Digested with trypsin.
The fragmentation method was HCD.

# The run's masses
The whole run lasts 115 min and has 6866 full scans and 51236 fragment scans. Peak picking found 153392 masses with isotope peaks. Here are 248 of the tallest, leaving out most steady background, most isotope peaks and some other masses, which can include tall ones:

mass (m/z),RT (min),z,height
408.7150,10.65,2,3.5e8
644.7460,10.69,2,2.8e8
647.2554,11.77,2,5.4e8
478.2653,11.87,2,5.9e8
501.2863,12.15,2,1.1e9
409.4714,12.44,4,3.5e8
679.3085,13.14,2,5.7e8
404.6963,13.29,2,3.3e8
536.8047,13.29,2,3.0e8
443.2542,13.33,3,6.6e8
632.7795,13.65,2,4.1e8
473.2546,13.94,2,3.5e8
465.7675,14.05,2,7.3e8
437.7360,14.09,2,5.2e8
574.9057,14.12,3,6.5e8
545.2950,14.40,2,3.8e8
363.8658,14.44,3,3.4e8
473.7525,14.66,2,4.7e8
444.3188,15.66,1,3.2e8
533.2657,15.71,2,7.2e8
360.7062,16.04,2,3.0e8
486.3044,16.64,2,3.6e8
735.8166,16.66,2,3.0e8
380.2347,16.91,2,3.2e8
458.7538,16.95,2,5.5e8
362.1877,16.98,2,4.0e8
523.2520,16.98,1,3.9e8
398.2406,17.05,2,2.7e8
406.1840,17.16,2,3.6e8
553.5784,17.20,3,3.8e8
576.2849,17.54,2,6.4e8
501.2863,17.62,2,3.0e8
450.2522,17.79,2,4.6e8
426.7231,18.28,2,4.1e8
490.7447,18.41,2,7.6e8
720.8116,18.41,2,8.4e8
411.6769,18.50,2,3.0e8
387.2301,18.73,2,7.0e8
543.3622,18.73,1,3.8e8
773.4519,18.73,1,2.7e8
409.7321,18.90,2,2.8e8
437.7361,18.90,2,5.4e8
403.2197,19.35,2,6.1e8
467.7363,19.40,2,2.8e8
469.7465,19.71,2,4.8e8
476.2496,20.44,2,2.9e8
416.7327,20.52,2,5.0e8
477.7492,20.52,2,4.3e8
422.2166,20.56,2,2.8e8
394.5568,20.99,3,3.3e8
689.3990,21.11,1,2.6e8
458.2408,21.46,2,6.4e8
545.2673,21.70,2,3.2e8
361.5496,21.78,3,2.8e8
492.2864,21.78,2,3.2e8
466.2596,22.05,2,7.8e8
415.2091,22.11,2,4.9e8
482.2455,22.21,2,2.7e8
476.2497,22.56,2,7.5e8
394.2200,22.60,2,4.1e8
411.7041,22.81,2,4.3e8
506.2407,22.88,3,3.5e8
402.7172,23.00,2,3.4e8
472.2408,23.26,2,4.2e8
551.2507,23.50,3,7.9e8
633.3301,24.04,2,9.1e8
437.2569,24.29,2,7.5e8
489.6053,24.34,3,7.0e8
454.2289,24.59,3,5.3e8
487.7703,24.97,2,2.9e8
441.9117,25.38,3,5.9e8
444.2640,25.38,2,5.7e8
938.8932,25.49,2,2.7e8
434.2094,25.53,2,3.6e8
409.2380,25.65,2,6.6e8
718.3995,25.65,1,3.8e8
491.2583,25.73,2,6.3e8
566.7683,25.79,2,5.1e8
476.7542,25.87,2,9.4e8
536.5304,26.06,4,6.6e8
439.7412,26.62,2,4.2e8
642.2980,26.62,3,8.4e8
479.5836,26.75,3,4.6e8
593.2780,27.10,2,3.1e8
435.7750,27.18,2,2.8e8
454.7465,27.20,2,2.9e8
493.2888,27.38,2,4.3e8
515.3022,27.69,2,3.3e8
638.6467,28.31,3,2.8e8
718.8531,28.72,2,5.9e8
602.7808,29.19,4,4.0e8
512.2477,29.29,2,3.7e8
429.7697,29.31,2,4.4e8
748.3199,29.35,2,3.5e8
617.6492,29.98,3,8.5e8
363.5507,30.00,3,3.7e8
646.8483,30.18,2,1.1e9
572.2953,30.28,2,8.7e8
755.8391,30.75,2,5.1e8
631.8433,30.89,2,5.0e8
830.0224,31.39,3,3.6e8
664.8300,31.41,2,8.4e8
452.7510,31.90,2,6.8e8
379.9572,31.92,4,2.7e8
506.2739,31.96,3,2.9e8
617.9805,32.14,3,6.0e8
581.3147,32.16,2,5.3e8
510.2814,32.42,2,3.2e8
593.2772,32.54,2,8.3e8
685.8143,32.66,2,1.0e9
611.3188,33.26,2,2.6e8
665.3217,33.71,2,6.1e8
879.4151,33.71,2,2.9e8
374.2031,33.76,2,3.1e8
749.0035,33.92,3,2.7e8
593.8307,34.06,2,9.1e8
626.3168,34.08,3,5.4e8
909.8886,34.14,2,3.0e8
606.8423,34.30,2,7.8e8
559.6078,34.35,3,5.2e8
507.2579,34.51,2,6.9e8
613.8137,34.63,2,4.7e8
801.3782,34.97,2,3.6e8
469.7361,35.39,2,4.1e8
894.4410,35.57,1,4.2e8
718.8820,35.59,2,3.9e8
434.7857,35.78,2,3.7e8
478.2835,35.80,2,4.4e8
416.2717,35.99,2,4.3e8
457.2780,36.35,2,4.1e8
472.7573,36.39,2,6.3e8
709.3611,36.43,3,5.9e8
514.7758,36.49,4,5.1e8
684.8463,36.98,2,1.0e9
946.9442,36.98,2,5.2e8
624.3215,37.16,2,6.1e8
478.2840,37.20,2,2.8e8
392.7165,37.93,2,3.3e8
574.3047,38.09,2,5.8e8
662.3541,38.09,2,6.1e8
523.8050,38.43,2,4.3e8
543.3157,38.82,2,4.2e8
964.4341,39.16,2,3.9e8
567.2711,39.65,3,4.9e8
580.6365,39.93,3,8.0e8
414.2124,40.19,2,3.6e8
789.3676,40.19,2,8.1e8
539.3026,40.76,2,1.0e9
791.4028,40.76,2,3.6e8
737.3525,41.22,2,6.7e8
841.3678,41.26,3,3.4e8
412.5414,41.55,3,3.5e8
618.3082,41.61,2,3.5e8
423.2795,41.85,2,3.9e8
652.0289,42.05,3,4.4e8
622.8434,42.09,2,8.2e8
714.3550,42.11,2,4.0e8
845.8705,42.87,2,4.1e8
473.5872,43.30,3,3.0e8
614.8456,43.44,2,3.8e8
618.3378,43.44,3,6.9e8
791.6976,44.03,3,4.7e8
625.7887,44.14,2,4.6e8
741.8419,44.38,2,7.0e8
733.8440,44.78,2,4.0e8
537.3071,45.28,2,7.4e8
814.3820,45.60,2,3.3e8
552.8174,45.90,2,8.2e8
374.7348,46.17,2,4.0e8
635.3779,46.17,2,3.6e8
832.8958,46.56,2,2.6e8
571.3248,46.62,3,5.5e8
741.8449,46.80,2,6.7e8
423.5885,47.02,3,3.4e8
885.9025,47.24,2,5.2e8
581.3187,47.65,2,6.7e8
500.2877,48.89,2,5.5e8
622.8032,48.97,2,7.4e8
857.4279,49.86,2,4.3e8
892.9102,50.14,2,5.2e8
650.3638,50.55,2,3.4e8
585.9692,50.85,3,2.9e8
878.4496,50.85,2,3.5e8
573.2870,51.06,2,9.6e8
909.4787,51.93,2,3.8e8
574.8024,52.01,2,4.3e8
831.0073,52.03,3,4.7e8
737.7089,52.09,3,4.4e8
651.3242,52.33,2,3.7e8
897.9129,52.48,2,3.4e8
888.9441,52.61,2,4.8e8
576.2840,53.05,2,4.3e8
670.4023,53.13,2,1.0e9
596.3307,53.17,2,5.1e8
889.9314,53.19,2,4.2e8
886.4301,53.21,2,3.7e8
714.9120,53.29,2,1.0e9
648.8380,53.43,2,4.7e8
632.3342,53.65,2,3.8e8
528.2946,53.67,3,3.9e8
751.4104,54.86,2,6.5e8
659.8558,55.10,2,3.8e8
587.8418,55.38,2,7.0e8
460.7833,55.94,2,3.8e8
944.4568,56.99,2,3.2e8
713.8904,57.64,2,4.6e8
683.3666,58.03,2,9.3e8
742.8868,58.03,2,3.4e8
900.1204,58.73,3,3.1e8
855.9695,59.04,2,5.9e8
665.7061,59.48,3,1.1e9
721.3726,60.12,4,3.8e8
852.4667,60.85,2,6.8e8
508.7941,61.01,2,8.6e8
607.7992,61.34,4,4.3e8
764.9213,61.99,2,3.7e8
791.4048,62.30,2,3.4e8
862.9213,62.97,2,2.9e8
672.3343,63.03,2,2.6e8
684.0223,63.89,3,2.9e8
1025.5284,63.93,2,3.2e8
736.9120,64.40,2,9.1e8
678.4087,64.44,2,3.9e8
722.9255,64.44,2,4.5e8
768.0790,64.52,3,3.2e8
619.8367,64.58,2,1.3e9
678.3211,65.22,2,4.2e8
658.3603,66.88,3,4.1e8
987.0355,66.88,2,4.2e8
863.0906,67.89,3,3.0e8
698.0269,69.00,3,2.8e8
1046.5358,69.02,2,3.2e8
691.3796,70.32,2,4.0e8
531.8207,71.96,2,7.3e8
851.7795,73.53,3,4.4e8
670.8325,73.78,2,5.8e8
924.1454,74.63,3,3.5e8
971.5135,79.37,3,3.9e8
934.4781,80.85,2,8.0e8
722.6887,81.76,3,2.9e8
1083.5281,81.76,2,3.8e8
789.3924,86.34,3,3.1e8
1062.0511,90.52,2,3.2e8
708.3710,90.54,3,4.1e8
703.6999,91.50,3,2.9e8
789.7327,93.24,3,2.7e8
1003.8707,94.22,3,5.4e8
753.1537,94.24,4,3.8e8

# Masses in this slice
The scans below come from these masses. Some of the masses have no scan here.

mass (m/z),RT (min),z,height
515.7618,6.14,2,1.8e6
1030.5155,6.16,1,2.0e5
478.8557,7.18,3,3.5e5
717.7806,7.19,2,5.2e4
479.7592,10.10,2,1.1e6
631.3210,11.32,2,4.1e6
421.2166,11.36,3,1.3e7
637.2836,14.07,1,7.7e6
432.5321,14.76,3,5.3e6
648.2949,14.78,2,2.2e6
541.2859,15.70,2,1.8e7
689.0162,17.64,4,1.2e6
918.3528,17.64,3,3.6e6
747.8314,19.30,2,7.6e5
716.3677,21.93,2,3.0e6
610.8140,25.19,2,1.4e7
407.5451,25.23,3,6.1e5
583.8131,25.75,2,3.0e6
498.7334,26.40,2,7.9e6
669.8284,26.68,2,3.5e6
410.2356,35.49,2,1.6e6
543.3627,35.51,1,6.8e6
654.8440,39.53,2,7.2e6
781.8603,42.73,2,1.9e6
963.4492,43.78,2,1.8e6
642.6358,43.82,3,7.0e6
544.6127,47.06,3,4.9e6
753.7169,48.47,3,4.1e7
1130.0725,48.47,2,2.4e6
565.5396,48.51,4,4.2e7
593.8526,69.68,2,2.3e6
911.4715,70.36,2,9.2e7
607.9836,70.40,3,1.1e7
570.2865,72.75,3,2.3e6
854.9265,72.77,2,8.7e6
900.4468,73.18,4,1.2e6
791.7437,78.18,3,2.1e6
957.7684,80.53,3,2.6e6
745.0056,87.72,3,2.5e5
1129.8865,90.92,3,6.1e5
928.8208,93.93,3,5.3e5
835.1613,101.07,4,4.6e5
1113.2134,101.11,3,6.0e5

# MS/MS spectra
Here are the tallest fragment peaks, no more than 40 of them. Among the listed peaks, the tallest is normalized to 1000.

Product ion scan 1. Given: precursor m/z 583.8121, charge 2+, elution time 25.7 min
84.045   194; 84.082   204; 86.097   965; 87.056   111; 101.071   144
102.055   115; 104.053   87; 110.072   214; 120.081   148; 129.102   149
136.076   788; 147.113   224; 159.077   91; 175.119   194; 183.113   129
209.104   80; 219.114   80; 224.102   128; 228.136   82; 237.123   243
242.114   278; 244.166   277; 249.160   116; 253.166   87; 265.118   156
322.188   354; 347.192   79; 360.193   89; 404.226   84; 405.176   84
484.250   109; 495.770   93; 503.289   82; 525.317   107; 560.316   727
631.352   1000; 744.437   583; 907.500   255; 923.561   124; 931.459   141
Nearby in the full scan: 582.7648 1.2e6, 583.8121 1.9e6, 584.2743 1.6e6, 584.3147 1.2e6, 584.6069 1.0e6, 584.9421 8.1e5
Plausible peptides:
  ASTYLAGVQTR, 99%
Peak labels: 175.119 [y1], 404.226 [y3], 503.289 [y4], 560.316 [y5], 631.352 [y6], 744.437 [y7], 907.500 [y8], 159.077 [b2], 495.770 [y9-H2O++], 242.114 [b3-H2O], 405.176 [b4-H2O], 228.136 [int VQ], 237.123 [int TY-CO], 265.118 [int TY], 84.045 [imm(Q-NH3)], 86.097 [imm(L/I)], 101.071 [imm(Q)], 136.076 [imm(Y)]

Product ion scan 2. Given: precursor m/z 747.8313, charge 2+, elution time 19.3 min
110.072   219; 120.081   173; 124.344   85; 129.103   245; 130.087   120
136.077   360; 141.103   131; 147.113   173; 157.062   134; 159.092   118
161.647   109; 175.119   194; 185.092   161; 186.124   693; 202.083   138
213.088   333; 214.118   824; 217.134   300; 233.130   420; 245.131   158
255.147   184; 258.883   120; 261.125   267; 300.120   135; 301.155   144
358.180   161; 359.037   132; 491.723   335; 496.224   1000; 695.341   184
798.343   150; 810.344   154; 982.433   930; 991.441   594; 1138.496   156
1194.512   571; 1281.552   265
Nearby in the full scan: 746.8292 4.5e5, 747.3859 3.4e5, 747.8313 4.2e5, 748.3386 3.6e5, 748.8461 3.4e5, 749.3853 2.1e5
Plausible peptides:
  NVSPDPSSSC(cam)GPYK, 85%
Peak labels: 147.113 [y1], 798.343 [y7], 982.433 [y9], 491.723 [y9++], 1194.512 [y11], 1281.552 [y12], 214.118 [b2], 301.155 [b3], 129.103 [y1-H2O], 130.087 [y1-NH3], 186.124 [a2], 185.092 [int SP], 213.088 [int PD], 233.130 [int PY-CO], 261.125 [int PY], 300.120 [int SPD], 136.077 [imm(Y)]

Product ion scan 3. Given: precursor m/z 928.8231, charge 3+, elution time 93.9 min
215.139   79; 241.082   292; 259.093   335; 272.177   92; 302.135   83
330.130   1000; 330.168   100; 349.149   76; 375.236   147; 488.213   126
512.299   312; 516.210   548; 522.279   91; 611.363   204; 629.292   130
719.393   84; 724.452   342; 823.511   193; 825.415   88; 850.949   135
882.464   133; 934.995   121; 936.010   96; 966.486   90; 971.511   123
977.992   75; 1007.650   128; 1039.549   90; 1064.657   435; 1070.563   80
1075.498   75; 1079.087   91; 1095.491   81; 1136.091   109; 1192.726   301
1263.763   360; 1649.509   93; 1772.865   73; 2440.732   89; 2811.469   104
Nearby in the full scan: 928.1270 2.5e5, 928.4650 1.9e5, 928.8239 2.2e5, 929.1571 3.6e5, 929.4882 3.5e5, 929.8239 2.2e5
Plausible peptides:
  (ac)-SEAWITLATNDNYAQGALVLVHSLR, 90%
Peak labels: 375.236 [y3], 512.299 [y4], 611.363 [y5], 724.452 [y6], 823.511 [y7], 1007.650 [y9], 1064.657 [y10], 1192.726 [y11], 1263.763 [y12], 936.010 [y17++], 971.511 [y18++], 259.093 [b2], 330.130 [b3], 516.210 [b4], 629.292 [b5], 241.082 [b2-H2O], 825.415 [b7-H2O], 302.135 [a3], 488.213 [a4], 215.139 [int IT], 349.149 [int NYA]

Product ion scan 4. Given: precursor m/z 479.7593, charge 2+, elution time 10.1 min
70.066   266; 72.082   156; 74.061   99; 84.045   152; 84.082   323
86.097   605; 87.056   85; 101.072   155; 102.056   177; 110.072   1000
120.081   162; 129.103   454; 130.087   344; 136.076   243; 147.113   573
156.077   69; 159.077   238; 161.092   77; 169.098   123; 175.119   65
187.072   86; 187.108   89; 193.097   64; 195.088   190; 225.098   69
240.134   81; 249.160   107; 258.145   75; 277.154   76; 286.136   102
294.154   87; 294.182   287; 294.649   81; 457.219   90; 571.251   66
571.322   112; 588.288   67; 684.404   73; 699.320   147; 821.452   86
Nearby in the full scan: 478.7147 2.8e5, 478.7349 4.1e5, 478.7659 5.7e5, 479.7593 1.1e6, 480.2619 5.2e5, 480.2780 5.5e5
Plausible peptides:
  HGVYNQIK, 99%
Peak labels: 147.113 [y1], 821.452 [y7], 195.088 [b2], 294.154 [b3], 457.219 [b4], 286.136 [b5++], 699.320 [b6], 129.103 [y1-H2O], 130.087 [y1-NH3], 72.082 [imm(V)], 84.045 [imm(Q-NH3)], 84.082 [imm(K-NH3)], 86.097 [imm(L/I)], 87.056 [imm(N)], 101.072 [imm(Q)], 110.072 [imm(H)], 136.076 [imm(Y)]

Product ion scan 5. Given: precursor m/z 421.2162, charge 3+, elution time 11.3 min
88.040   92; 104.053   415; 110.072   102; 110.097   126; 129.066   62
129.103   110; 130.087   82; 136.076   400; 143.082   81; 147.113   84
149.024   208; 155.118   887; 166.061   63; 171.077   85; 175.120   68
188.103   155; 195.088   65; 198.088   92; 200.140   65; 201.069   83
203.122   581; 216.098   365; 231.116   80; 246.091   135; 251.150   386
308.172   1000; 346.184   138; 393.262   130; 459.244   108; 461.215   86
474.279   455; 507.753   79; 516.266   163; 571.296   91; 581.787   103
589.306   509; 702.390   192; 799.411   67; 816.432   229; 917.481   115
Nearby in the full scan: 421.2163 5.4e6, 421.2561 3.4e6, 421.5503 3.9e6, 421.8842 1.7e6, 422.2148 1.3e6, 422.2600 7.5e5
Plausible peptides:
  VMNTNIDGNRK, 99%
Peak labels: 147.113 [y1], 474.279 [y4], 589.306 [y5], 702.390 [y6], 816.432 [y7], 917.481 [y8], 459.244 [y8++], 516.266 [y9++], 581.787 [y10++], 231.116 [b2], 129.103 [y1-H2O], 130.087 [y1-NH3], 571.296 [y5-H2O], 799.411 [y7-NH3], 507.753 [y9-NH3++], 203.122 [a2], 188.103 [int NT-CO], 198.088 [int NT-H2O], 216.098 [int NT], 246.091 [int MN], 88.040 [imm(D)], 104.053 [imm(M)]

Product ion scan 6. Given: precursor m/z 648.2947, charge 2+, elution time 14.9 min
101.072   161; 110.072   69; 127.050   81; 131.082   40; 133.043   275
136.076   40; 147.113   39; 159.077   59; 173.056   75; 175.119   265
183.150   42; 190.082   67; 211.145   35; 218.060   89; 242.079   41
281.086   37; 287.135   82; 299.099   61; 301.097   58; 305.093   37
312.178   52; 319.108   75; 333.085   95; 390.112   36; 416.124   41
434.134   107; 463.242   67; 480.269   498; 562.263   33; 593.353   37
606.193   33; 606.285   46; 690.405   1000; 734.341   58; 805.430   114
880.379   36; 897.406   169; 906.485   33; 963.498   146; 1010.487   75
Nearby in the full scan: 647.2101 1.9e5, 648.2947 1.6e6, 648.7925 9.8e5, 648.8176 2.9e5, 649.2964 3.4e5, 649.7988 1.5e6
Plausible peptides:
  GDC(cam)GTDPLPAHR, 99%
Peak labels: 175.119 [y1], 312.178 [y2], 480.269 [y4], 593.353 [y5], 690.405 [y6], 805.430 [y7], 906.485 [y8], 963.498 [y9], 562.263 [y10++], 173.056 [b2], 333.085 [b3], 390.112 [b4], 606.193 [b6], 463.242 [y4-NH3], 305.093 [a3], 131.082 [int GT-CO], 159.077 [int GT], 183.150 [int PL-CO], 211.145 [int PL], 218.060 [int C(cam)G], 301.097 [int C(cam)GT-H2O], 319.108 [int C(cam)GT], 434.134 [int DC(cam)GT], 110.072 [imm(H)], 133.043 [imm(C(cam))]

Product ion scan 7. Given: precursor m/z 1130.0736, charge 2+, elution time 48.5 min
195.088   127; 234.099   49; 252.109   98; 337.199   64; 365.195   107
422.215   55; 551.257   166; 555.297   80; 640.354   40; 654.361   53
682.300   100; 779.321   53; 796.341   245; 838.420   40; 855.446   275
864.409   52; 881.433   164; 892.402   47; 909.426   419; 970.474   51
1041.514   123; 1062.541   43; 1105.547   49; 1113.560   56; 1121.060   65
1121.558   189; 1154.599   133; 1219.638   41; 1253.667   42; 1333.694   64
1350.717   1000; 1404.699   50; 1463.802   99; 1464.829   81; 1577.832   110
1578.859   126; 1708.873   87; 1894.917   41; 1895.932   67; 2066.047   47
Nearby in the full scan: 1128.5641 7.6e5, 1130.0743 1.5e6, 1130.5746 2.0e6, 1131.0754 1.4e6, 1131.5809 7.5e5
Plausible peptides:
  HGGLGEMNIPVLADTNHQISR, 99%
Peak labels: 640.354 [y5], 855.446 [y7], 970.474 [y8], 1041.514 [y9], 1154.599 [y10], 1253.667 [y11], 1350.717 [y12], 1463.802 [y13], 1577.832 [y14], 1708.873 [y15], 195.088 [b2], 252.109 [b3], 365.195 [b4], 422.215 [b5], 551.257 [b6], 682.300 [b7], 796.341 [b8], 909.426 [b9], 1105.547 [b11], 1404.699 [b14], 838.420 [y7-NH3], 1333.694 [y12-NH3], 234.099 [b3-H2O], 779.321 [b8-NH3], 892.402 [b9-NH3], 337.199 [a4], 881.433 [a9], 1121.060 [precursor-H2O++], 1121.558 [precursor-NH3++]

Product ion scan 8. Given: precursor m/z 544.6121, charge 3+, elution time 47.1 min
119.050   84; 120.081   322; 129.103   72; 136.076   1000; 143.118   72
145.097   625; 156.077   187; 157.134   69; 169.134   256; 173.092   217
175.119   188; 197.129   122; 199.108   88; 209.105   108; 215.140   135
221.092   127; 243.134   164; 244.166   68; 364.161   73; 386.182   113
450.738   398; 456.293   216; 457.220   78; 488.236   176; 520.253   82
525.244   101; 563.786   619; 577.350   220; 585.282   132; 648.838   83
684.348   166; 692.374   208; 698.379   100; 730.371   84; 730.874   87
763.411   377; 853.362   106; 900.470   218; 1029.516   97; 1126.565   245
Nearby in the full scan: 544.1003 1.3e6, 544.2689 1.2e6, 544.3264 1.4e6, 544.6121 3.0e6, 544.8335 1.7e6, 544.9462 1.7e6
Plausible peptides:
  TAYGLPEHADAFALR, 99%
Peak labels: 175.119 [y1], 577.350 [y5], 692.374 [y6], 763.411 [y7], 900.470 [y8], 450.738 [y8++], 1029.516 [y9], 1126.565 [y10], 563.786 [y10++], 648.838 [y12++], 730.371 [y13++], 173.092 [b2], 145.097 [a2], 209.105 [int HA], 221.092 [int YG], 364.161 [int PEH], 120.081 [imm(F)], 136.076 [imm(Y)], 730.874 [y13++ 13C]

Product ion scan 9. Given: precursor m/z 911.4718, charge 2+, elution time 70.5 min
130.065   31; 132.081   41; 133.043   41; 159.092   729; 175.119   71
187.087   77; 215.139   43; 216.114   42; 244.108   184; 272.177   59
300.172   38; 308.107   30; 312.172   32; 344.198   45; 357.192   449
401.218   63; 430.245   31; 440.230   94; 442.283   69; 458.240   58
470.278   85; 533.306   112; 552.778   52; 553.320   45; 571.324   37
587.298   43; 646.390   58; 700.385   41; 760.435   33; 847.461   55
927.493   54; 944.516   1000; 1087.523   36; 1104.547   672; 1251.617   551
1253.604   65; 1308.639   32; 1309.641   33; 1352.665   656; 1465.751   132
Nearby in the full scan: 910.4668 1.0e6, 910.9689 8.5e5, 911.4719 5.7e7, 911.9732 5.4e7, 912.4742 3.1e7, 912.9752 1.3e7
Plausible peptides:
  LGWLTFC(cam)PSNLGTTVR, 99%
Peak labels: 175.119 [y1], 533.306 [y5], 646.390 [y6], 760.435 [y7], 847.461 [y8], 944.516 [y9], 1104.547 [y10], 552.778 [y10++], 1251.617 [y11], 1352.665 [y12], 1465.751 [y13], 357.192 [b3], 470.278 [b4], 571.324 [b5], 927.493 [y9-NH3], 1087.523 [y10-NH3], 700.385 [b6-H2O], 442.283 [a4], 215.139 [int LT], 216.114 [int GW-CO], 244.108 [int GW], 272.177 [int WL-CO], 300.172 [int WL], 308.107 [int FC(cam)], 401.218 [int WLT], 458.240 [int GWLT], 133.043 [imm(C(cam))], 159.092 [imm(W)]

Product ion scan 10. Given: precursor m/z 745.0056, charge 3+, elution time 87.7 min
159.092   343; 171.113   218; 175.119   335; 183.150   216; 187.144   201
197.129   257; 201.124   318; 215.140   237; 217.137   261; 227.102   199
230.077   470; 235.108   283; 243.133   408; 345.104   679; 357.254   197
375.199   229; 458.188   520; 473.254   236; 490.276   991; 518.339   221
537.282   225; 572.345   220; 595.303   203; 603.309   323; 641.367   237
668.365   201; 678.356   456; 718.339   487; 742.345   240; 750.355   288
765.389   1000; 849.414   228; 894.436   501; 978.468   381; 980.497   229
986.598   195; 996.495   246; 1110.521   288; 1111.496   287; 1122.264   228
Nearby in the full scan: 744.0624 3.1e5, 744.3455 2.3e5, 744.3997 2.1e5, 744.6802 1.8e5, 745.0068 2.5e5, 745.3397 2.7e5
Plausible peptides:
  NDDLIEEFFDTESSTPFAR, 99%
Peak labels: 175.119 [y1], 490.276 [y4], 678.356 [y6], 765.389 [y7], 894.436 [y8], 230.077 [b2], 345.104 [b3], 458.188 [b4], 473.254 [y4-NH3], 215.140 [int IE-CO], 243.133 [int IE]

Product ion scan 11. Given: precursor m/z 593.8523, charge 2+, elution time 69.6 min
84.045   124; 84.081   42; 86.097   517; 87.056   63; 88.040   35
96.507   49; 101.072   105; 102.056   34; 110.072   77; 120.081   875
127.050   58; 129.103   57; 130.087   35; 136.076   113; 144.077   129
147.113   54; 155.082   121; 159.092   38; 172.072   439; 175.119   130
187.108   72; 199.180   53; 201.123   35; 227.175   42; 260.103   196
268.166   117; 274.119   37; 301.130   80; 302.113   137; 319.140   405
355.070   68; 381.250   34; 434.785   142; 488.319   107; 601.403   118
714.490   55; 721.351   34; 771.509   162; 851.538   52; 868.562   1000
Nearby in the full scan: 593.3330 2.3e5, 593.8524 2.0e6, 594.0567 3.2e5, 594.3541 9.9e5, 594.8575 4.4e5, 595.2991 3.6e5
Plausible peptides:
  NGFPGLISLIR, 99%
Peak labels: 175.119 [y1], 488.319 [y4], 601.403 [y5], 714.490 [y6], 771.509 [y7], 868.562 [y8], 434.785 [y8++], 172.072 [b2], 319.140 [b3], 851.538 [y8-NH3], 301.130 [b3-H2O], 302.113 [b3-NH3], 87.056 [a1], 144.077 [a2], 155.082 [int PG], 199.180 [int LI-CO], 201.123 [int IS], 227.175 [int LI], 268.166 [int PGL], 381.250 [int PGLI], 86.097 [imm(L/I)], 120.081 [imm(F)]

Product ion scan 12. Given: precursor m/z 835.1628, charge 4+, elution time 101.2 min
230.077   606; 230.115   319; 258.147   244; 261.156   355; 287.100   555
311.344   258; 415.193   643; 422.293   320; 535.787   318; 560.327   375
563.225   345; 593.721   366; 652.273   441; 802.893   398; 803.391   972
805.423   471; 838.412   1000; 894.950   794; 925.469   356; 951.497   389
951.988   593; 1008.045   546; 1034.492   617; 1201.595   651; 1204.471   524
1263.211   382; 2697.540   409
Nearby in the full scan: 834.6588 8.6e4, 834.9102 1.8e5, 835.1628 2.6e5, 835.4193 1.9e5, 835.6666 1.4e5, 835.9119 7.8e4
Plausible peptides:
  DNGIEPIVTLFHFDMPLSIYDNGTSWLNK selected as M+1, 60%
Peak labels: 261.156 [y2], 805.423 [y7], 1034.492 [y9], 230.077 [b2], 287.100 [b3]

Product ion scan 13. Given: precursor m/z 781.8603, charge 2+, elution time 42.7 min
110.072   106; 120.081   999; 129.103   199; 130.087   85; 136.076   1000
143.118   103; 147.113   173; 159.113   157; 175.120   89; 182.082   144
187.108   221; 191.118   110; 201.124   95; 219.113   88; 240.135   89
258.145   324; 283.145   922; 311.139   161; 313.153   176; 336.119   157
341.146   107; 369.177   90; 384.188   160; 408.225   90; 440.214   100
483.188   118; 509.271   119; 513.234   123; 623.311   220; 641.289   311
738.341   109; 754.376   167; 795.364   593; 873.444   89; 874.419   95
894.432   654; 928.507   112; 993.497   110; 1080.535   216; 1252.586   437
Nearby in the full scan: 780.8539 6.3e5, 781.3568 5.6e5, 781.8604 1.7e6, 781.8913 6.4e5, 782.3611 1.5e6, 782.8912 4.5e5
Plausible peptides:
  FYGDSVVGDNTNFK, 99%
Peak labels: 147.113 [y1], 408.225 [y3], 509.271 [y4], 623.311 [y5], 738.341 [y6], 795.364 [y7], 894.432 [y8], 993.497 [y9], 1080.535 [y10], 1252.586 [y12], 311.139 [b2], 483.188 [b4], 129.103 [y1-H2O], 130.087 [y1-NH3], 283.145 [a2], 159.113 [int SV-CO], 187.108 [int SV], 336.119 [int YGD], 120.081 [imm(F)], 136.076 [imm(Y)]

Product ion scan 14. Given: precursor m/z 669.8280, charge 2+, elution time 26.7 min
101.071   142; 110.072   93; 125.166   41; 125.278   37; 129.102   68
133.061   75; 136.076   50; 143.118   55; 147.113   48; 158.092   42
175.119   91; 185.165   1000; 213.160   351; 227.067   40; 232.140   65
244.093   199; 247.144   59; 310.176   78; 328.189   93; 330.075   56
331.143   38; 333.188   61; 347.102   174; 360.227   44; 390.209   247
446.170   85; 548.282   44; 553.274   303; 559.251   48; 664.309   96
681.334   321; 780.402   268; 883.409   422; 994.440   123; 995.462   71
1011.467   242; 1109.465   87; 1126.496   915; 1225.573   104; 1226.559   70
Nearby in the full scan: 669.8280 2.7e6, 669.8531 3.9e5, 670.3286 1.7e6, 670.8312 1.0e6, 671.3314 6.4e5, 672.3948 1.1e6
Plausible peptides:
  IVDQCVQYGTGR, 99%
Peak labels: 175.119 [y1], 232.140 [y2], 333.188 [y3], 390.209 [y4], 553.274 [y5], 681.334 [y6], 780.402 [y7], 883.409 [y8], 1011.467 [y9], 1126.496 [y10], 1225.573 [y11], 213.160 [b2], 328.189 [b3], 559.251 [b5], 158.092 [y1-NH3], 664.309 [y6-NH3], 994.440 [y9-NH3], 1109.465 [y10-NH3], 310.176 [b3-H2O], 185.165 [a2], 244.093 [int DQ], 331.143 [int QCV], 347.102 [int DQC], 446.170 [int VDQC], 101.071 [imm(Q)], 136.076 [imm(Y)]

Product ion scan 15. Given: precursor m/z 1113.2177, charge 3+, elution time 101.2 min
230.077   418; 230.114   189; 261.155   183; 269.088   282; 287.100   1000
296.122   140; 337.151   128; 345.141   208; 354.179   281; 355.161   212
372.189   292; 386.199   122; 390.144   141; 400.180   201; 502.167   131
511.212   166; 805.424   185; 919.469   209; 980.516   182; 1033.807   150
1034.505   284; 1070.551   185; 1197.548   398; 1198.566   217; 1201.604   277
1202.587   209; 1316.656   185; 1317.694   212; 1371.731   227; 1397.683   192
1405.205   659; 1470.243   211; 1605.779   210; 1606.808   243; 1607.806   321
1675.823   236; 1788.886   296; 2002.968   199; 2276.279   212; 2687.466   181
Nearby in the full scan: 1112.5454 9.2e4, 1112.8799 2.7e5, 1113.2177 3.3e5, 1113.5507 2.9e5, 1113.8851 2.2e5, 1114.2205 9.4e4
Plausible peptides:
  DNGIEPIVTLFHFDMPLSIYDNGTSWLNK selected as M+1, 90%
Peak labels: 261.155 [y2], 805.424 [y7], 919.469 [y8], 1034.505 [y9], 1197.548 [y10], 1397.683 [y12], 1607.806 [y14], 230.077 [b2], 287.100 [b3], 400.180 [b4], 1070.551 [b19++], 269.088 [b3-H2O], 511.212 [b5-H2O], 372.189 [a4]

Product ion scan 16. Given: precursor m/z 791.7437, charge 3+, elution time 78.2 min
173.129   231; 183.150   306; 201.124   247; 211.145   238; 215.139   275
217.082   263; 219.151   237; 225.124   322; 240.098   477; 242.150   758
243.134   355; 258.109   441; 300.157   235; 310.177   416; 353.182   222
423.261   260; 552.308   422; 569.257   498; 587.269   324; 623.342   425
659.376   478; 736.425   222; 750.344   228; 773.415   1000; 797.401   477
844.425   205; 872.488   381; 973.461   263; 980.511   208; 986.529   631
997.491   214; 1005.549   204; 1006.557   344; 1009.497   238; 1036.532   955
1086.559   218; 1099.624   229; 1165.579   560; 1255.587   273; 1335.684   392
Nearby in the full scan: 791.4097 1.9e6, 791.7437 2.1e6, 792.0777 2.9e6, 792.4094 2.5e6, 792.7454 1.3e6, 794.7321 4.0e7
Plausible peptides: not identified
A peptide near this m/z would explain some peaks: EQIDTPILEGLEGDQLAELYK (3+, m/z 792.08): 258.109 [b2], 310.177 [y2], 423.261 [y3], 587.269 [b5], 623.342 [y5], 736.425 [y6], 797.401 [b7], 1036.532 [y9], 1165.579 [y10], 1335.684 [y12]

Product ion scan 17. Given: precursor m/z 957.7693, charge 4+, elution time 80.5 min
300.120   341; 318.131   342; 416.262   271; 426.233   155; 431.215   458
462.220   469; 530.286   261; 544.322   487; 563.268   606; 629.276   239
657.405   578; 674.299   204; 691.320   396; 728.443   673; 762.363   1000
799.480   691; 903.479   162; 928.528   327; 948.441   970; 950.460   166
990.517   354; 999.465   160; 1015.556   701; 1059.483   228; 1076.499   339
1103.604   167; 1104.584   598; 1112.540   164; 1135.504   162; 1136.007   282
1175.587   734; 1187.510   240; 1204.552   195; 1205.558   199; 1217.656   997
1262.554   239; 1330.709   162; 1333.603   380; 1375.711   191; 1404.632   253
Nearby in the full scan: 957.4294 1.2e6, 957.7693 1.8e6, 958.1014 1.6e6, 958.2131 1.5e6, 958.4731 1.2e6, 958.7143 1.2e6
Plausible peptides:
  NVVLLHNNEAIPTN(deam)LINNPSLTLINLSSINEEAIK selected as M+2, 15%
  NVVLLHNNEAIPTNLIN(deam)NPSLTLINLSSINEEAIK selected as M+2, 15%
  NVVLLHNNEAIPTNLINN(deam)PSLTLINLSSINEEAIK selected as M+2, 15%
  NVVLLHNNEAIPTNLINNPSLTLIN(deam)LSSINEEAIK selected as M+2, 5%
Peak labels for the leading candidate: 903.479 [y8], 990.517 [y9], 1103.604 [y10], 1330.709 [y12], 1104.584 [b10], 1217.656 [b11]

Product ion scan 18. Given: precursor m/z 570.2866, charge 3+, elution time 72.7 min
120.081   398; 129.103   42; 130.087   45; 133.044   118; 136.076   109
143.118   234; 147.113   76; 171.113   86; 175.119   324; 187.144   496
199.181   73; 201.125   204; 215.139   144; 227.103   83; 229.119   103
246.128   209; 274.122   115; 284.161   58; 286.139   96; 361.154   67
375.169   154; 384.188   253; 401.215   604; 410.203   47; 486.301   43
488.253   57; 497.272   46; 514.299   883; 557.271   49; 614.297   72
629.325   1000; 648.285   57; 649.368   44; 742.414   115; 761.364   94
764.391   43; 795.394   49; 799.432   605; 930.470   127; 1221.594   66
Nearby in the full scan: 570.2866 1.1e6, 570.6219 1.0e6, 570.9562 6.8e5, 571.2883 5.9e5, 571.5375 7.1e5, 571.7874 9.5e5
Plausible peptides:
  TIC(cam)LSGFMGIDLPER, 99%
Peak labels: 175.119 [y1], 401.215 [y3], 514.299 [y4], 629.325 [y5], 742.414 [y6], 799.432 [y7], 930.470 [y8], 1221.594 [y11], 215.139 [b2], 375.169 [b3], 488.253 [b4], 384.188 [y3-NH3], 497.272 [y4-NH3], 795.394 [y14-H2O++], 557.271 [b5-H2O], 614.297 [b6-H2O], 761.364 [b7-H2O], 187.144 [a2], 143.118 [int GI-CO], 171.113 [int GI], 201.125 [int LS], 227.103 [int PE], 229.119 [int ID], 246.128 [int IC(cam)-CO], 274.122 [int IC(cam)], 286.139 [int GID], 361.154 [int C(cam)LS], 120.081 [imm(F)], 133.044 [imm(C(cam))]

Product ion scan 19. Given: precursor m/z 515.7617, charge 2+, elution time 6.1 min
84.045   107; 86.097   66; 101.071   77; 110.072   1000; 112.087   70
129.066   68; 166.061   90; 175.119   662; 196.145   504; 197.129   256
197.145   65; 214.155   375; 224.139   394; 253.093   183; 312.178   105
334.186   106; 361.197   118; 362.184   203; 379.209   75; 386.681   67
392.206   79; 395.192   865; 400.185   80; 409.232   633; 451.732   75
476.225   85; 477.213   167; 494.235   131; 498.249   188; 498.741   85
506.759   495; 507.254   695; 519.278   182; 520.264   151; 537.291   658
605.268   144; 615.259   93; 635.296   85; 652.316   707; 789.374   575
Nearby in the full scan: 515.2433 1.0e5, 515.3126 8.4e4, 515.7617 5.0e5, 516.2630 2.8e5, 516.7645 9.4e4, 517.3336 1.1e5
Plausible peptides:
  QLHDQPHR, 99%
Peak labels: 175.119 [y1], 312.178 [y2], 409.232 [y3], 537.291 [y4], 652.316 [y5], 789.374 [y6], 395.192 [y6++], 451.732 [y7++], 379.209 [b3], 494.235 [b4], 392.206 [y3-NH3], 519.278 [y4-H2O], 520.264 [y4-NH3], 635.296 [y5-NH3], 386.681 [y6-NH3++], 224.139 [b2-H2O], 361.197 [b3-H2O], 362.184 [b3-NH3], 476.225 [b4-H2O], 477.213 [b4-NH3], 605.268 [b5-NH3], 101.071 [a1], 214.155 [a2], 506.759 [precursor-H2O++], 507.254 [precursor-NH3++], 253.093 [int HD], 84.045 [imm(Q-NH3)], 86.097 [imm(L/I)], 110.072 [imm(H)], 112.087 [imm(R-NH3)]

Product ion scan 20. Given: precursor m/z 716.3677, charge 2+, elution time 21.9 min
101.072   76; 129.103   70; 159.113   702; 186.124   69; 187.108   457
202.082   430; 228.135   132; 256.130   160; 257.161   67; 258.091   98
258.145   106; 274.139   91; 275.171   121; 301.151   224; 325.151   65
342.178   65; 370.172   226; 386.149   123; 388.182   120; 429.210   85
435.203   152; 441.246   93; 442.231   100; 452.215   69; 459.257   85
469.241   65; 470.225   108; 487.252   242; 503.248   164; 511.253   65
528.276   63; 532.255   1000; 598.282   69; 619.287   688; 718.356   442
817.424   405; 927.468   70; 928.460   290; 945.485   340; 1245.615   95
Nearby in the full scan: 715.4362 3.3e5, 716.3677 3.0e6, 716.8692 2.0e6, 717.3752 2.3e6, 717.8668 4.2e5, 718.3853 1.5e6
Plausible peptides:
  SVSNVQVVSPC(cam)QK, 99%
Peak labels: 275.171 [y2], 435.203 [y3], 532.255 [y4], 619.287 [y5], 718.356 [y6], 817.424 [y7], 945.485 [y8], 187.108 [b2], 274.139 [b3], 388.182 [b4], 487.252 [b5], 129.103 [y1-H2O], 257.161 [y2-H2O], 258.145 [y2-NH3], 927.468 [y8-H2O], 928.460 [y8-NH3], 256.130 [b3-H2O], 370.172 [b4-H2O], 469.241 [b5-H2O], 470.225 [b5-NH3], 598.282 [b6-NH3], 159.113 [a2], 459.257 [a5], 202.082 [int SN], 228.135 [int VQ], 258.091 [int PC(cam)], 301.151 [int VSN], 342.178 [int NVQ], 386.149 [int PC(cam)Q], 429.210 [int SNVQ], 441.246 [int NVQV], 101.072 [imm(Q)]

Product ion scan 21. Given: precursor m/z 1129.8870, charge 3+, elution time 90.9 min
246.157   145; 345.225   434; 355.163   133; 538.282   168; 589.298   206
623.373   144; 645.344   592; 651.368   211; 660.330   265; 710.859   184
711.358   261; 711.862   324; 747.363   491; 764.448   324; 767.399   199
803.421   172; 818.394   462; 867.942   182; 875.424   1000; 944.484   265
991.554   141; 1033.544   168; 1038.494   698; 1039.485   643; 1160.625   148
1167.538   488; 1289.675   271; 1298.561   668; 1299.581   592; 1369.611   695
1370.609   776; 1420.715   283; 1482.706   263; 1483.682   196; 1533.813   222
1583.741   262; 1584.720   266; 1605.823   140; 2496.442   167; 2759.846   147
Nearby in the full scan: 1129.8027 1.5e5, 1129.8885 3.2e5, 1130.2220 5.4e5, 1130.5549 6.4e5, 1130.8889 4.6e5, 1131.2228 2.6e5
Plausible peptides:
  MLGVHIIGPNAGEMIAEATLAMEYGASAEDVAR, 99%
Peak labels: 246.157 [y2], 345.225 [y3], 589.298 [y5], 660.330 [y6], 747.363 [y7], 818.394 [y8], 875.424 [y9], 1038.494 [y10], 1167.538 [y11], 1298.561 [y12], 1369.611 [y13], 1482.706 [y14], 1583.741 [y15], 538.282 [b5], 651.368 [b6], 764.448 [b7], 1160.625 [b12], 1289.675 [b13], 645.344 [b13++], 1420.715 [b14], 710.859 [b14++], 1533.813 [b15], 767.399 [b15++], 944.484 [b19-H2O++], 623.373 [a6], 711.358 [b14++ 13C], 711.862 [b14++ 13C2], 1370.609 [y13 13C]

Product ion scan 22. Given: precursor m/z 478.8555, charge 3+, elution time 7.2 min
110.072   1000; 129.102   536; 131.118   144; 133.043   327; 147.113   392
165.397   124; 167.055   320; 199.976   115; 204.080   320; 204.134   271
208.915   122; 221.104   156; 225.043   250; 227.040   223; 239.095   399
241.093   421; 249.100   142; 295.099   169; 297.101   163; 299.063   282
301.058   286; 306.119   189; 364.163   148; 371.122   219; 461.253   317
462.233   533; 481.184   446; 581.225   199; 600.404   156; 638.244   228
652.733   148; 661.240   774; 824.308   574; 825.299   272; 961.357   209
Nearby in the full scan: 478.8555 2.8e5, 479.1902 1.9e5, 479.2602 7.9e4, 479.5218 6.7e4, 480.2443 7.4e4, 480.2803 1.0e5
Plausible peptides:
  IC(cam)AEHGEC(cam)NC(cam)GK, 90%
Peak labels: 147.113 [y1], 204.134 [y2], 364.163 [y3], 638.244 [y5], 824.308 [y7], 961.357 [y8], 481.184 [y8++], 581.225 [y10++], 661.240 [y11++], 129.102 [y1-H2O], 652.733 [y11-NH3++], 110.072 [imm(H)], 133.043 [imm(C(cam))]

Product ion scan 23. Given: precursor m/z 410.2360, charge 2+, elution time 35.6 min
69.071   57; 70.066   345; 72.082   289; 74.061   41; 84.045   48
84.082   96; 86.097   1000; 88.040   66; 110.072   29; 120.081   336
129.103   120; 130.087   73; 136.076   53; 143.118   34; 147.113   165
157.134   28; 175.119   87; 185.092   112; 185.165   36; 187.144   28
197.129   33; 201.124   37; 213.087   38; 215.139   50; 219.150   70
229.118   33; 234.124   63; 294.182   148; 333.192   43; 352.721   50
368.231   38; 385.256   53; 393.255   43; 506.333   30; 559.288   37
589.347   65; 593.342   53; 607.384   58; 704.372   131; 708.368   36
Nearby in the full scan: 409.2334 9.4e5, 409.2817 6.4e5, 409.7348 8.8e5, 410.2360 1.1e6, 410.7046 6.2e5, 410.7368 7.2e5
Plausible peptides:
  DPTLVFK, 99%
Peak labels: 147.113 [y1], 294.182 [y2], 393.255 [y3], 506.333 [y4], 607.384 [y5], 352.721 [y6++], 213.087 [b2], 129.103 [y1-H2O], 130.087 [y1-NH3], 88.040 [a1], 185.092 [a2], 187.144 [int TL-CO], 197.129 [int TL-H2O], 215.139 [int TL], 70.066 [imm(P)], 72.082 [imm(V)], 74.061 [imm(T)], 84.082 [imm(K-NH3)], 86.097 [imm(L/I)], 120.081 [imm(F)]

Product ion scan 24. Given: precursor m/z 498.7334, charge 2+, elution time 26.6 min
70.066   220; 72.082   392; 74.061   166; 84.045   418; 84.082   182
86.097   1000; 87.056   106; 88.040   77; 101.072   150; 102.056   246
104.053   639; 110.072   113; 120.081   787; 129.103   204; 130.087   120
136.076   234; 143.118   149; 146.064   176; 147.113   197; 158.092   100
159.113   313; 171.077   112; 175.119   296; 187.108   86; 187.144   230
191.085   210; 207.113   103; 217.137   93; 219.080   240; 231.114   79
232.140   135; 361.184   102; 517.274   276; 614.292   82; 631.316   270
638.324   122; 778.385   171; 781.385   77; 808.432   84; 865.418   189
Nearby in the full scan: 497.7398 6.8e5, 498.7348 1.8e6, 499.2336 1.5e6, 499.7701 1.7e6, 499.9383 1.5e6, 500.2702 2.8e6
Plausible peptides:
  MSFNGVEGR, 99%
Peak labels: 175.119 [y1], 232.140 [y2], 361.184 [y3], 517.274 [y5], 631.316 [y6], 778.385 [y7], 865.418 [y8], 219.080 [b2], 158.092 [y1-NH3], 614.292 [y6-NH3], 191.085 [a2], 72.082 [imm(V)], 84.045 [imm(E-H2O)], 87.056 [imm(N)], 102.056 [imm(E)], 104.053 [imm(M)], 120.081 [imm(F)]

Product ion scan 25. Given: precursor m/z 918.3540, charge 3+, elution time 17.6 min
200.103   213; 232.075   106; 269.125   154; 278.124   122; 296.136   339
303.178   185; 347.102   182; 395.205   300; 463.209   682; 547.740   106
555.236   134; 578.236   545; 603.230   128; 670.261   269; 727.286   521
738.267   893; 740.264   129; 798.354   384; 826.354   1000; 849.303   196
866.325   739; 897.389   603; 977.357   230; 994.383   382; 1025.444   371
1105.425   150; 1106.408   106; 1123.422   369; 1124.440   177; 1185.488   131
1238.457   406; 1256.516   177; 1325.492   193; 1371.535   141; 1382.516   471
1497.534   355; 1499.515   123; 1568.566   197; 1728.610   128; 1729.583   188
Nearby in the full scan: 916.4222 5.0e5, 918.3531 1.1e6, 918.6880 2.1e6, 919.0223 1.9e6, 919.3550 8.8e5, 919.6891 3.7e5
Plausible peptides:
  ASHVC(cam)DGVAQC(cam)ADGSDEQQC(cam)DC(cam)QR, 99%
Peak labels: 303.178 [y2], 463.209 [y3], 578.236 [y4], 738.267 [y5], 866.325 [y6], 994.383 [y7], 1123.422 [y8], 1238.457 [y9], 1325.492 [y10], 1382.516 [y11], 1497.534 [y12], 1568.566 [y13], 1728.610 [y14], 296.136 [b3], 395.205 [b4], 555.236 [b5], 278.124 [b5++], 670.261 [b6], 727.286 [b7], 826.354 [b8], 897.389 [b9], 1025.444 [b10], 1185.488 [b11], 1256.516 [b12], 1371.535 [b13], 849.303 [y6-NH3], 977.357 [y7-NH3], 1105.425 [y8-H2O], 1106.408 [y8-NH3], 740.264 [y12-H2O++], 798.354 [a8], 200.103 [int AQ], 232.075 [int C(cam)A], 347.102 [int C(cam)AD]

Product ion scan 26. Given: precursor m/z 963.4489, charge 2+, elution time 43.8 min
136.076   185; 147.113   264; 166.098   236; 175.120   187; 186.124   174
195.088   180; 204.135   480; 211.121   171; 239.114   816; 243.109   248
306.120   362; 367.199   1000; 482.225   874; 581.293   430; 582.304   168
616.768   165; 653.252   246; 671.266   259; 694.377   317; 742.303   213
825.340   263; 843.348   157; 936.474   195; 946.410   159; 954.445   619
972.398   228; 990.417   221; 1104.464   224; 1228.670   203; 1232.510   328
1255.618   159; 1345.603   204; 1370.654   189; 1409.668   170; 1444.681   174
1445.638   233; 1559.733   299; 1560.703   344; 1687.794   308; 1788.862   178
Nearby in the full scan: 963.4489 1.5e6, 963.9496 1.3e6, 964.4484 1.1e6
Plausible peptides:
  HTETSDATFNQLVDYGK, 99%
Peak labels: 147.113 [y1], 204.135 [y2], 367.199 [y3], 482.225 [y4], 581.293 [y5], 694.377 [y6], 936.474 [y8], 1255.618 [y11], 1370.654 [y12], 1687.794 [y15], 239.114 [b2], 671.266 [b6], 742.303 [b7], 843.348 [b8], 990.417 [b9], 1104.464 [b10], 1232.510 [b11], 616.768 [b11++], 1345.603 [b12], 1444.681 [b13], 186.124 [y2-H2O], 653.252 [b6-H2O], 825.340 [b8-H2O], 972.398 [b9-H2O], 211.121 [a2], 954.445 [precursor-H2O++], 243.109 [int NQ], 136.076 [imm(Y)]

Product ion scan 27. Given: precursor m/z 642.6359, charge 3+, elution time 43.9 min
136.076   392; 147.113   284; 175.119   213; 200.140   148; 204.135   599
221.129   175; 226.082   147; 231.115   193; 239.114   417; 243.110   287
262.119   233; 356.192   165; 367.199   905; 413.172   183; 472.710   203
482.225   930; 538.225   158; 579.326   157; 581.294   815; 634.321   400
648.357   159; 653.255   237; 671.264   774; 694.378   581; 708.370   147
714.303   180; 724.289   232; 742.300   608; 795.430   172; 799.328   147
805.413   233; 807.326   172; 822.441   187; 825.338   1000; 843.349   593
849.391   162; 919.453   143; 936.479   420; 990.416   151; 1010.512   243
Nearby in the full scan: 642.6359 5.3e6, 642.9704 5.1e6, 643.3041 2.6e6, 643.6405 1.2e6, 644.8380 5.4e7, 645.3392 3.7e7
The same neutral mass as scan 26, at another charge and at about the same time. Shared peaks include that scan's b9, y1, y2, y3, y4, y5, y6 and y8.
Plausible peptides:
  HTETSDATFNQLVDYGK, 99%
Peak labels: 147.113 [y1], 204.135 [y2], 367.199 [y3], 482.225 [y4], 581.294 [y5], 694.378 [y6], 822.441 [y7], 936.479 [y8], 239.114 [b2], 671.264 [b6], 742.300 [b7], 843.349 [b8], 990.416 [b9], 805.413 [y7-NH3], 919.453 [y8-NH3], 538.225 [b5-H2O], 653.255 [b6-H2O], 724.289 [b7-H2O], 825.338 [b8-H2O], 413.172 [b8-H2O++], 714.303 [a7], 243.110 [int NQ], 262.119 [int FN], 356.192 [int NQL], 136.076 [imm(Y)]

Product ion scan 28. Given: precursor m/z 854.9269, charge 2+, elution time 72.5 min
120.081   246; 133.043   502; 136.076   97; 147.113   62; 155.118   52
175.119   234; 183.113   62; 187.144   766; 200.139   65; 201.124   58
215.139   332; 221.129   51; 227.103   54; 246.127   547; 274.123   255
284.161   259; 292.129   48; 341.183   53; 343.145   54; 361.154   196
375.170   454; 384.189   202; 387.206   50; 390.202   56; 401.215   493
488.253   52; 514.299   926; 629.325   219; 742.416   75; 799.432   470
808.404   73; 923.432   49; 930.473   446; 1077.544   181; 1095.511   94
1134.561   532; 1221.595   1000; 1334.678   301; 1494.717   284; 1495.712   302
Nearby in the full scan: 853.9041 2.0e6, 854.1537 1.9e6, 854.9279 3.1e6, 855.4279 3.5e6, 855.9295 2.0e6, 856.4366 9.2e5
The same neutral mass as scan 18, in a different charge state and at about the same time. Recurring here: scan 18's y1, y3, y4, y5, y6, y7, y8 and y11.
Plausible peptides:
  TIC(cam)LSGFMGIDLPER, 99%
Peak labels: 175.119 [y1], 401.215 [y3], 514.299 [y4], 629.325 [y5], 742.416 [y6], 799.432 [y7], 930.473 [y8], 1077.544 [y9], 1134.561 [y10], 1221.595 [y11], 1334.678 [y12], 1494.717 [y13], 215.139 [b2], 375.170 [b3], 488.253 [b4], 384.189 [y3-NH3], 187.144 [a2], 183.113 [int LS-H2O], 201.124 [int LS], 227.103 [int PE], 246.127 [int IC(cam)-CO], 274.123 [int IC(cam)], 292.129 [int SGF], 343.145 [int C(cam)LS-H2O], 361.154 [int C(cam)LS], 387.206 [int IC(cam)L], 120.081 [imm(F)], 133.043 [imm(C(cam))], 1495.712 [y13 13C]

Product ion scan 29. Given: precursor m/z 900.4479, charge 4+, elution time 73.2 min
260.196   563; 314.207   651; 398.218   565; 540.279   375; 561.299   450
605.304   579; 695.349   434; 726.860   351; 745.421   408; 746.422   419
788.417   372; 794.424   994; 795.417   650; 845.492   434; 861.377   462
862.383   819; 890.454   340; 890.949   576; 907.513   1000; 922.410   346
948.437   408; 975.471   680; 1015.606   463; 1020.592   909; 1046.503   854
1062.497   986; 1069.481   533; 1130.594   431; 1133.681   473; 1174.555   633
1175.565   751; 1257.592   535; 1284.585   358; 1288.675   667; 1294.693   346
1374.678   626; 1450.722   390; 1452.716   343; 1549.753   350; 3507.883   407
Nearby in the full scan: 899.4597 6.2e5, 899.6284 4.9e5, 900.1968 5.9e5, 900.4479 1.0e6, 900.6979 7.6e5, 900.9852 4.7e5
Plausible peptides:
  IHFPAEVLLLC(cam)PNQTVTNDQMINNEQADMIK selected as M+2, 80%
Peak labels: 260.196 [y2], 948.437 [y8], 1062.497 [y9], 1175.565 [y10], 398.218 [b3], 695.349 [b6], 794.424 [b7], 907.513 [b8], 1020.592 [b9], 1133.681 [b10], 540.279 [int PNQTV]

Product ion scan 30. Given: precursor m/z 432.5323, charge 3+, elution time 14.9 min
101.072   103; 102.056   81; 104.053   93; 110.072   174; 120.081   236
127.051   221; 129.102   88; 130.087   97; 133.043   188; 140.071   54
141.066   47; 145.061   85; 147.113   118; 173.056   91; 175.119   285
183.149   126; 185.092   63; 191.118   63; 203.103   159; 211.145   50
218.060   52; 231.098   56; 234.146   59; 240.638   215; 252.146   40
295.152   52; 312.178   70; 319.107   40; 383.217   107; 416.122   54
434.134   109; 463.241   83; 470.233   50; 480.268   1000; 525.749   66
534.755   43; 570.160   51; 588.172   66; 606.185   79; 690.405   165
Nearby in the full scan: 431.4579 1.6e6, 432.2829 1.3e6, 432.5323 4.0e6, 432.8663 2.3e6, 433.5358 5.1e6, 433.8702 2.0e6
Same neutral mass as scan 6, at another charge and at about the same time. Shared peaks include that scan's b2, b6, y1, y2, y4 and y6.
Plausible peptides:
  GDC(cam)GTDPLPAHR, 99%
Peak labels: 175.119 [y1], 312.178 [y2], 383.217 [y3], 480.268 [y4], 240.638 [y4++], 690.405 [y6], 173.056 [b2], 606.185 [b6], 295.152 [y2-NH3], 463.241 [y4-NH3], 588.172 [b6-H2O], 145.061 [a2], 183.149 [int PL-CO], 211.145 [int PL], 218.060 [int C(cam)G], 319.107 [int C(cam)GT], 434.134 [int DC(cam)GT], 110.072 [imm(H)], 133.043 [imm(C(cam))]

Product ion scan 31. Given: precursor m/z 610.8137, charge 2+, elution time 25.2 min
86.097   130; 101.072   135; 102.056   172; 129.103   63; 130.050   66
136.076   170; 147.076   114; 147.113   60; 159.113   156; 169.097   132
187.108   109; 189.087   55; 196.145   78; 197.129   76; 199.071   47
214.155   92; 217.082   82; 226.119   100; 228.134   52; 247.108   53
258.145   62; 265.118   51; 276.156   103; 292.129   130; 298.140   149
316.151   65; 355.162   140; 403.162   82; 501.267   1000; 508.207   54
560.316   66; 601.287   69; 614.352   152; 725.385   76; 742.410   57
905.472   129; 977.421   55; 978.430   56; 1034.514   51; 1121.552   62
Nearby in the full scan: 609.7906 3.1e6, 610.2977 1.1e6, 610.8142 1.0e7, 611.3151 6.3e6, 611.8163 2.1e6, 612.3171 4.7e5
Plausible peptides:
  VSEYQIPQEK, 99%
Peak labels: 147.113 [y1], 276.156 [y2], 501.267 [y4], 614.352 [y5], 742.410 [y6], 905.472 [y7], 1034.514 [y8], 1121.552 [y9], 187.108 [b2], 316.151 [b3], 129.103 [y1-H2O], 258.145 [y2-H2O], 725.385 [y6-NH3], 169.097 [b2-H2O], 298.140 [b3-H2O], 159.113 [a2], 189.087 [int SE-CO], 199.071 [int SE-H2O], 217.082 [int SE], 226.119 [int PQ], 292.129 [int YQ], 355.162 [int PQE], 508.207 [int SEYQ], 86.097 [imm(L/I)], 101.072 [imm(Q)], 102.056 [imm(E)], 136.076 [imm(Y)]

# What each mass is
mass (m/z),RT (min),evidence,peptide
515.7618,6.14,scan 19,QLHDQPHR
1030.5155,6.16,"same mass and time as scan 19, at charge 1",QLHDQPHR
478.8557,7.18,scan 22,IC(cam)AEHGEC(cam)NC(cam)GK
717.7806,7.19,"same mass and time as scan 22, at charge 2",IC(cam)AEHGEC(cam)NC(cam)GK
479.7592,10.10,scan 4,HGVYNQIK
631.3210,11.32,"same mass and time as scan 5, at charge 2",VMNTNIDGNRK
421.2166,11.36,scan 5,VMNTNIDGNRK
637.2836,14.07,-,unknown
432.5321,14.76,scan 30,GDC(cam)GTDPLPAHR
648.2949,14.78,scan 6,GDC(cam)GTDPLPAHR
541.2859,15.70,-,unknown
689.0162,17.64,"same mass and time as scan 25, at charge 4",ASHVC(cam)DGVAQC(cam)ADGSDEQQC(cam)DC(cam)QR
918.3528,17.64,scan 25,ASHVC(cam)DGVAQC(cam)ADGSDEQQC(cam)DC(cam)QR
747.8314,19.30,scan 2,NVSPDPSSSC(cam)GPYK
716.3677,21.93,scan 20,SVSNVQVVSPC(cam)QK
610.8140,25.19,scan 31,VSEYQIPQEK
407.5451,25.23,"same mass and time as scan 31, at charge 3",VSEYQIPQEK
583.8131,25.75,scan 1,ASTYLAGVQTR
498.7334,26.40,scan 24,MSFNGVEGR
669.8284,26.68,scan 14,IVDQCVQYGTGR
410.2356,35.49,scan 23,DPTLVFK
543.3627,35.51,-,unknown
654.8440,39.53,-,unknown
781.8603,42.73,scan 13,FYGDSVVGDNTNFK
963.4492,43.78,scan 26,HTETSDATFNQLVDYGK
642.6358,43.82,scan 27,HTETSDATFNQLVDYGK
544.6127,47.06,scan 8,TAYGLPEHADAFALR
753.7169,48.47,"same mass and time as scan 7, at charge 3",HGGLGEMNIPVLADTNHQISR
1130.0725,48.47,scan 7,HGGLGEMNIPVLADTNHQISR
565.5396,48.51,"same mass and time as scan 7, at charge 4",HGGLGEMNIPVLADTNHQISR
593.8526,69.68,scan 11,NGFPGLISLIR
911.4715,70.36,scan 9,LGWLTFC(cam)PSNLGTTVR
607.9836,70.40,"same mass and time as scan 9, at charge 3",LGWLTFC(cam)PSNLGTTVR
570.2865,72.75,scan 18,TIC(cam)LSGFMGIDLPER
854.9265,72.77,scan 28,TIC(cam)LSGFMGIDLPER
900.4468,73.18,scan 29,IHFPAEVLLLC(cam)PNQTVTNDQMINNEQADMIK selected as M+2 (uncertain)
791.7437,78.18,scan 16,unknown
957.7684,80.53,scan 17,NVVLLHNNEAIPTN(deam)LINNPSLTLINLSSINEEAIK selected as M+2 (only a guess)
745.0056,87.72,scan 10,NDDLIEEFFDTESSTPFAR
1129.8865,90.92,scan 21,MLGVHIIGPNAGEMIAEATLAMEYGASAEDVAR
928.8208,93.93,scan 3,(ac)-SEAWITLATNDNYAQGALVLVHSLR
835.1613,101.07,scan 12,DNGIEPIVTLFHFDMPLSIYDNGTSWLNK selected as M+1 (uncertain)
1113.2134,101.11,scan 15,DNGIEPIVTLFHFDMPLSIYDNGTSWLNK selected as M+1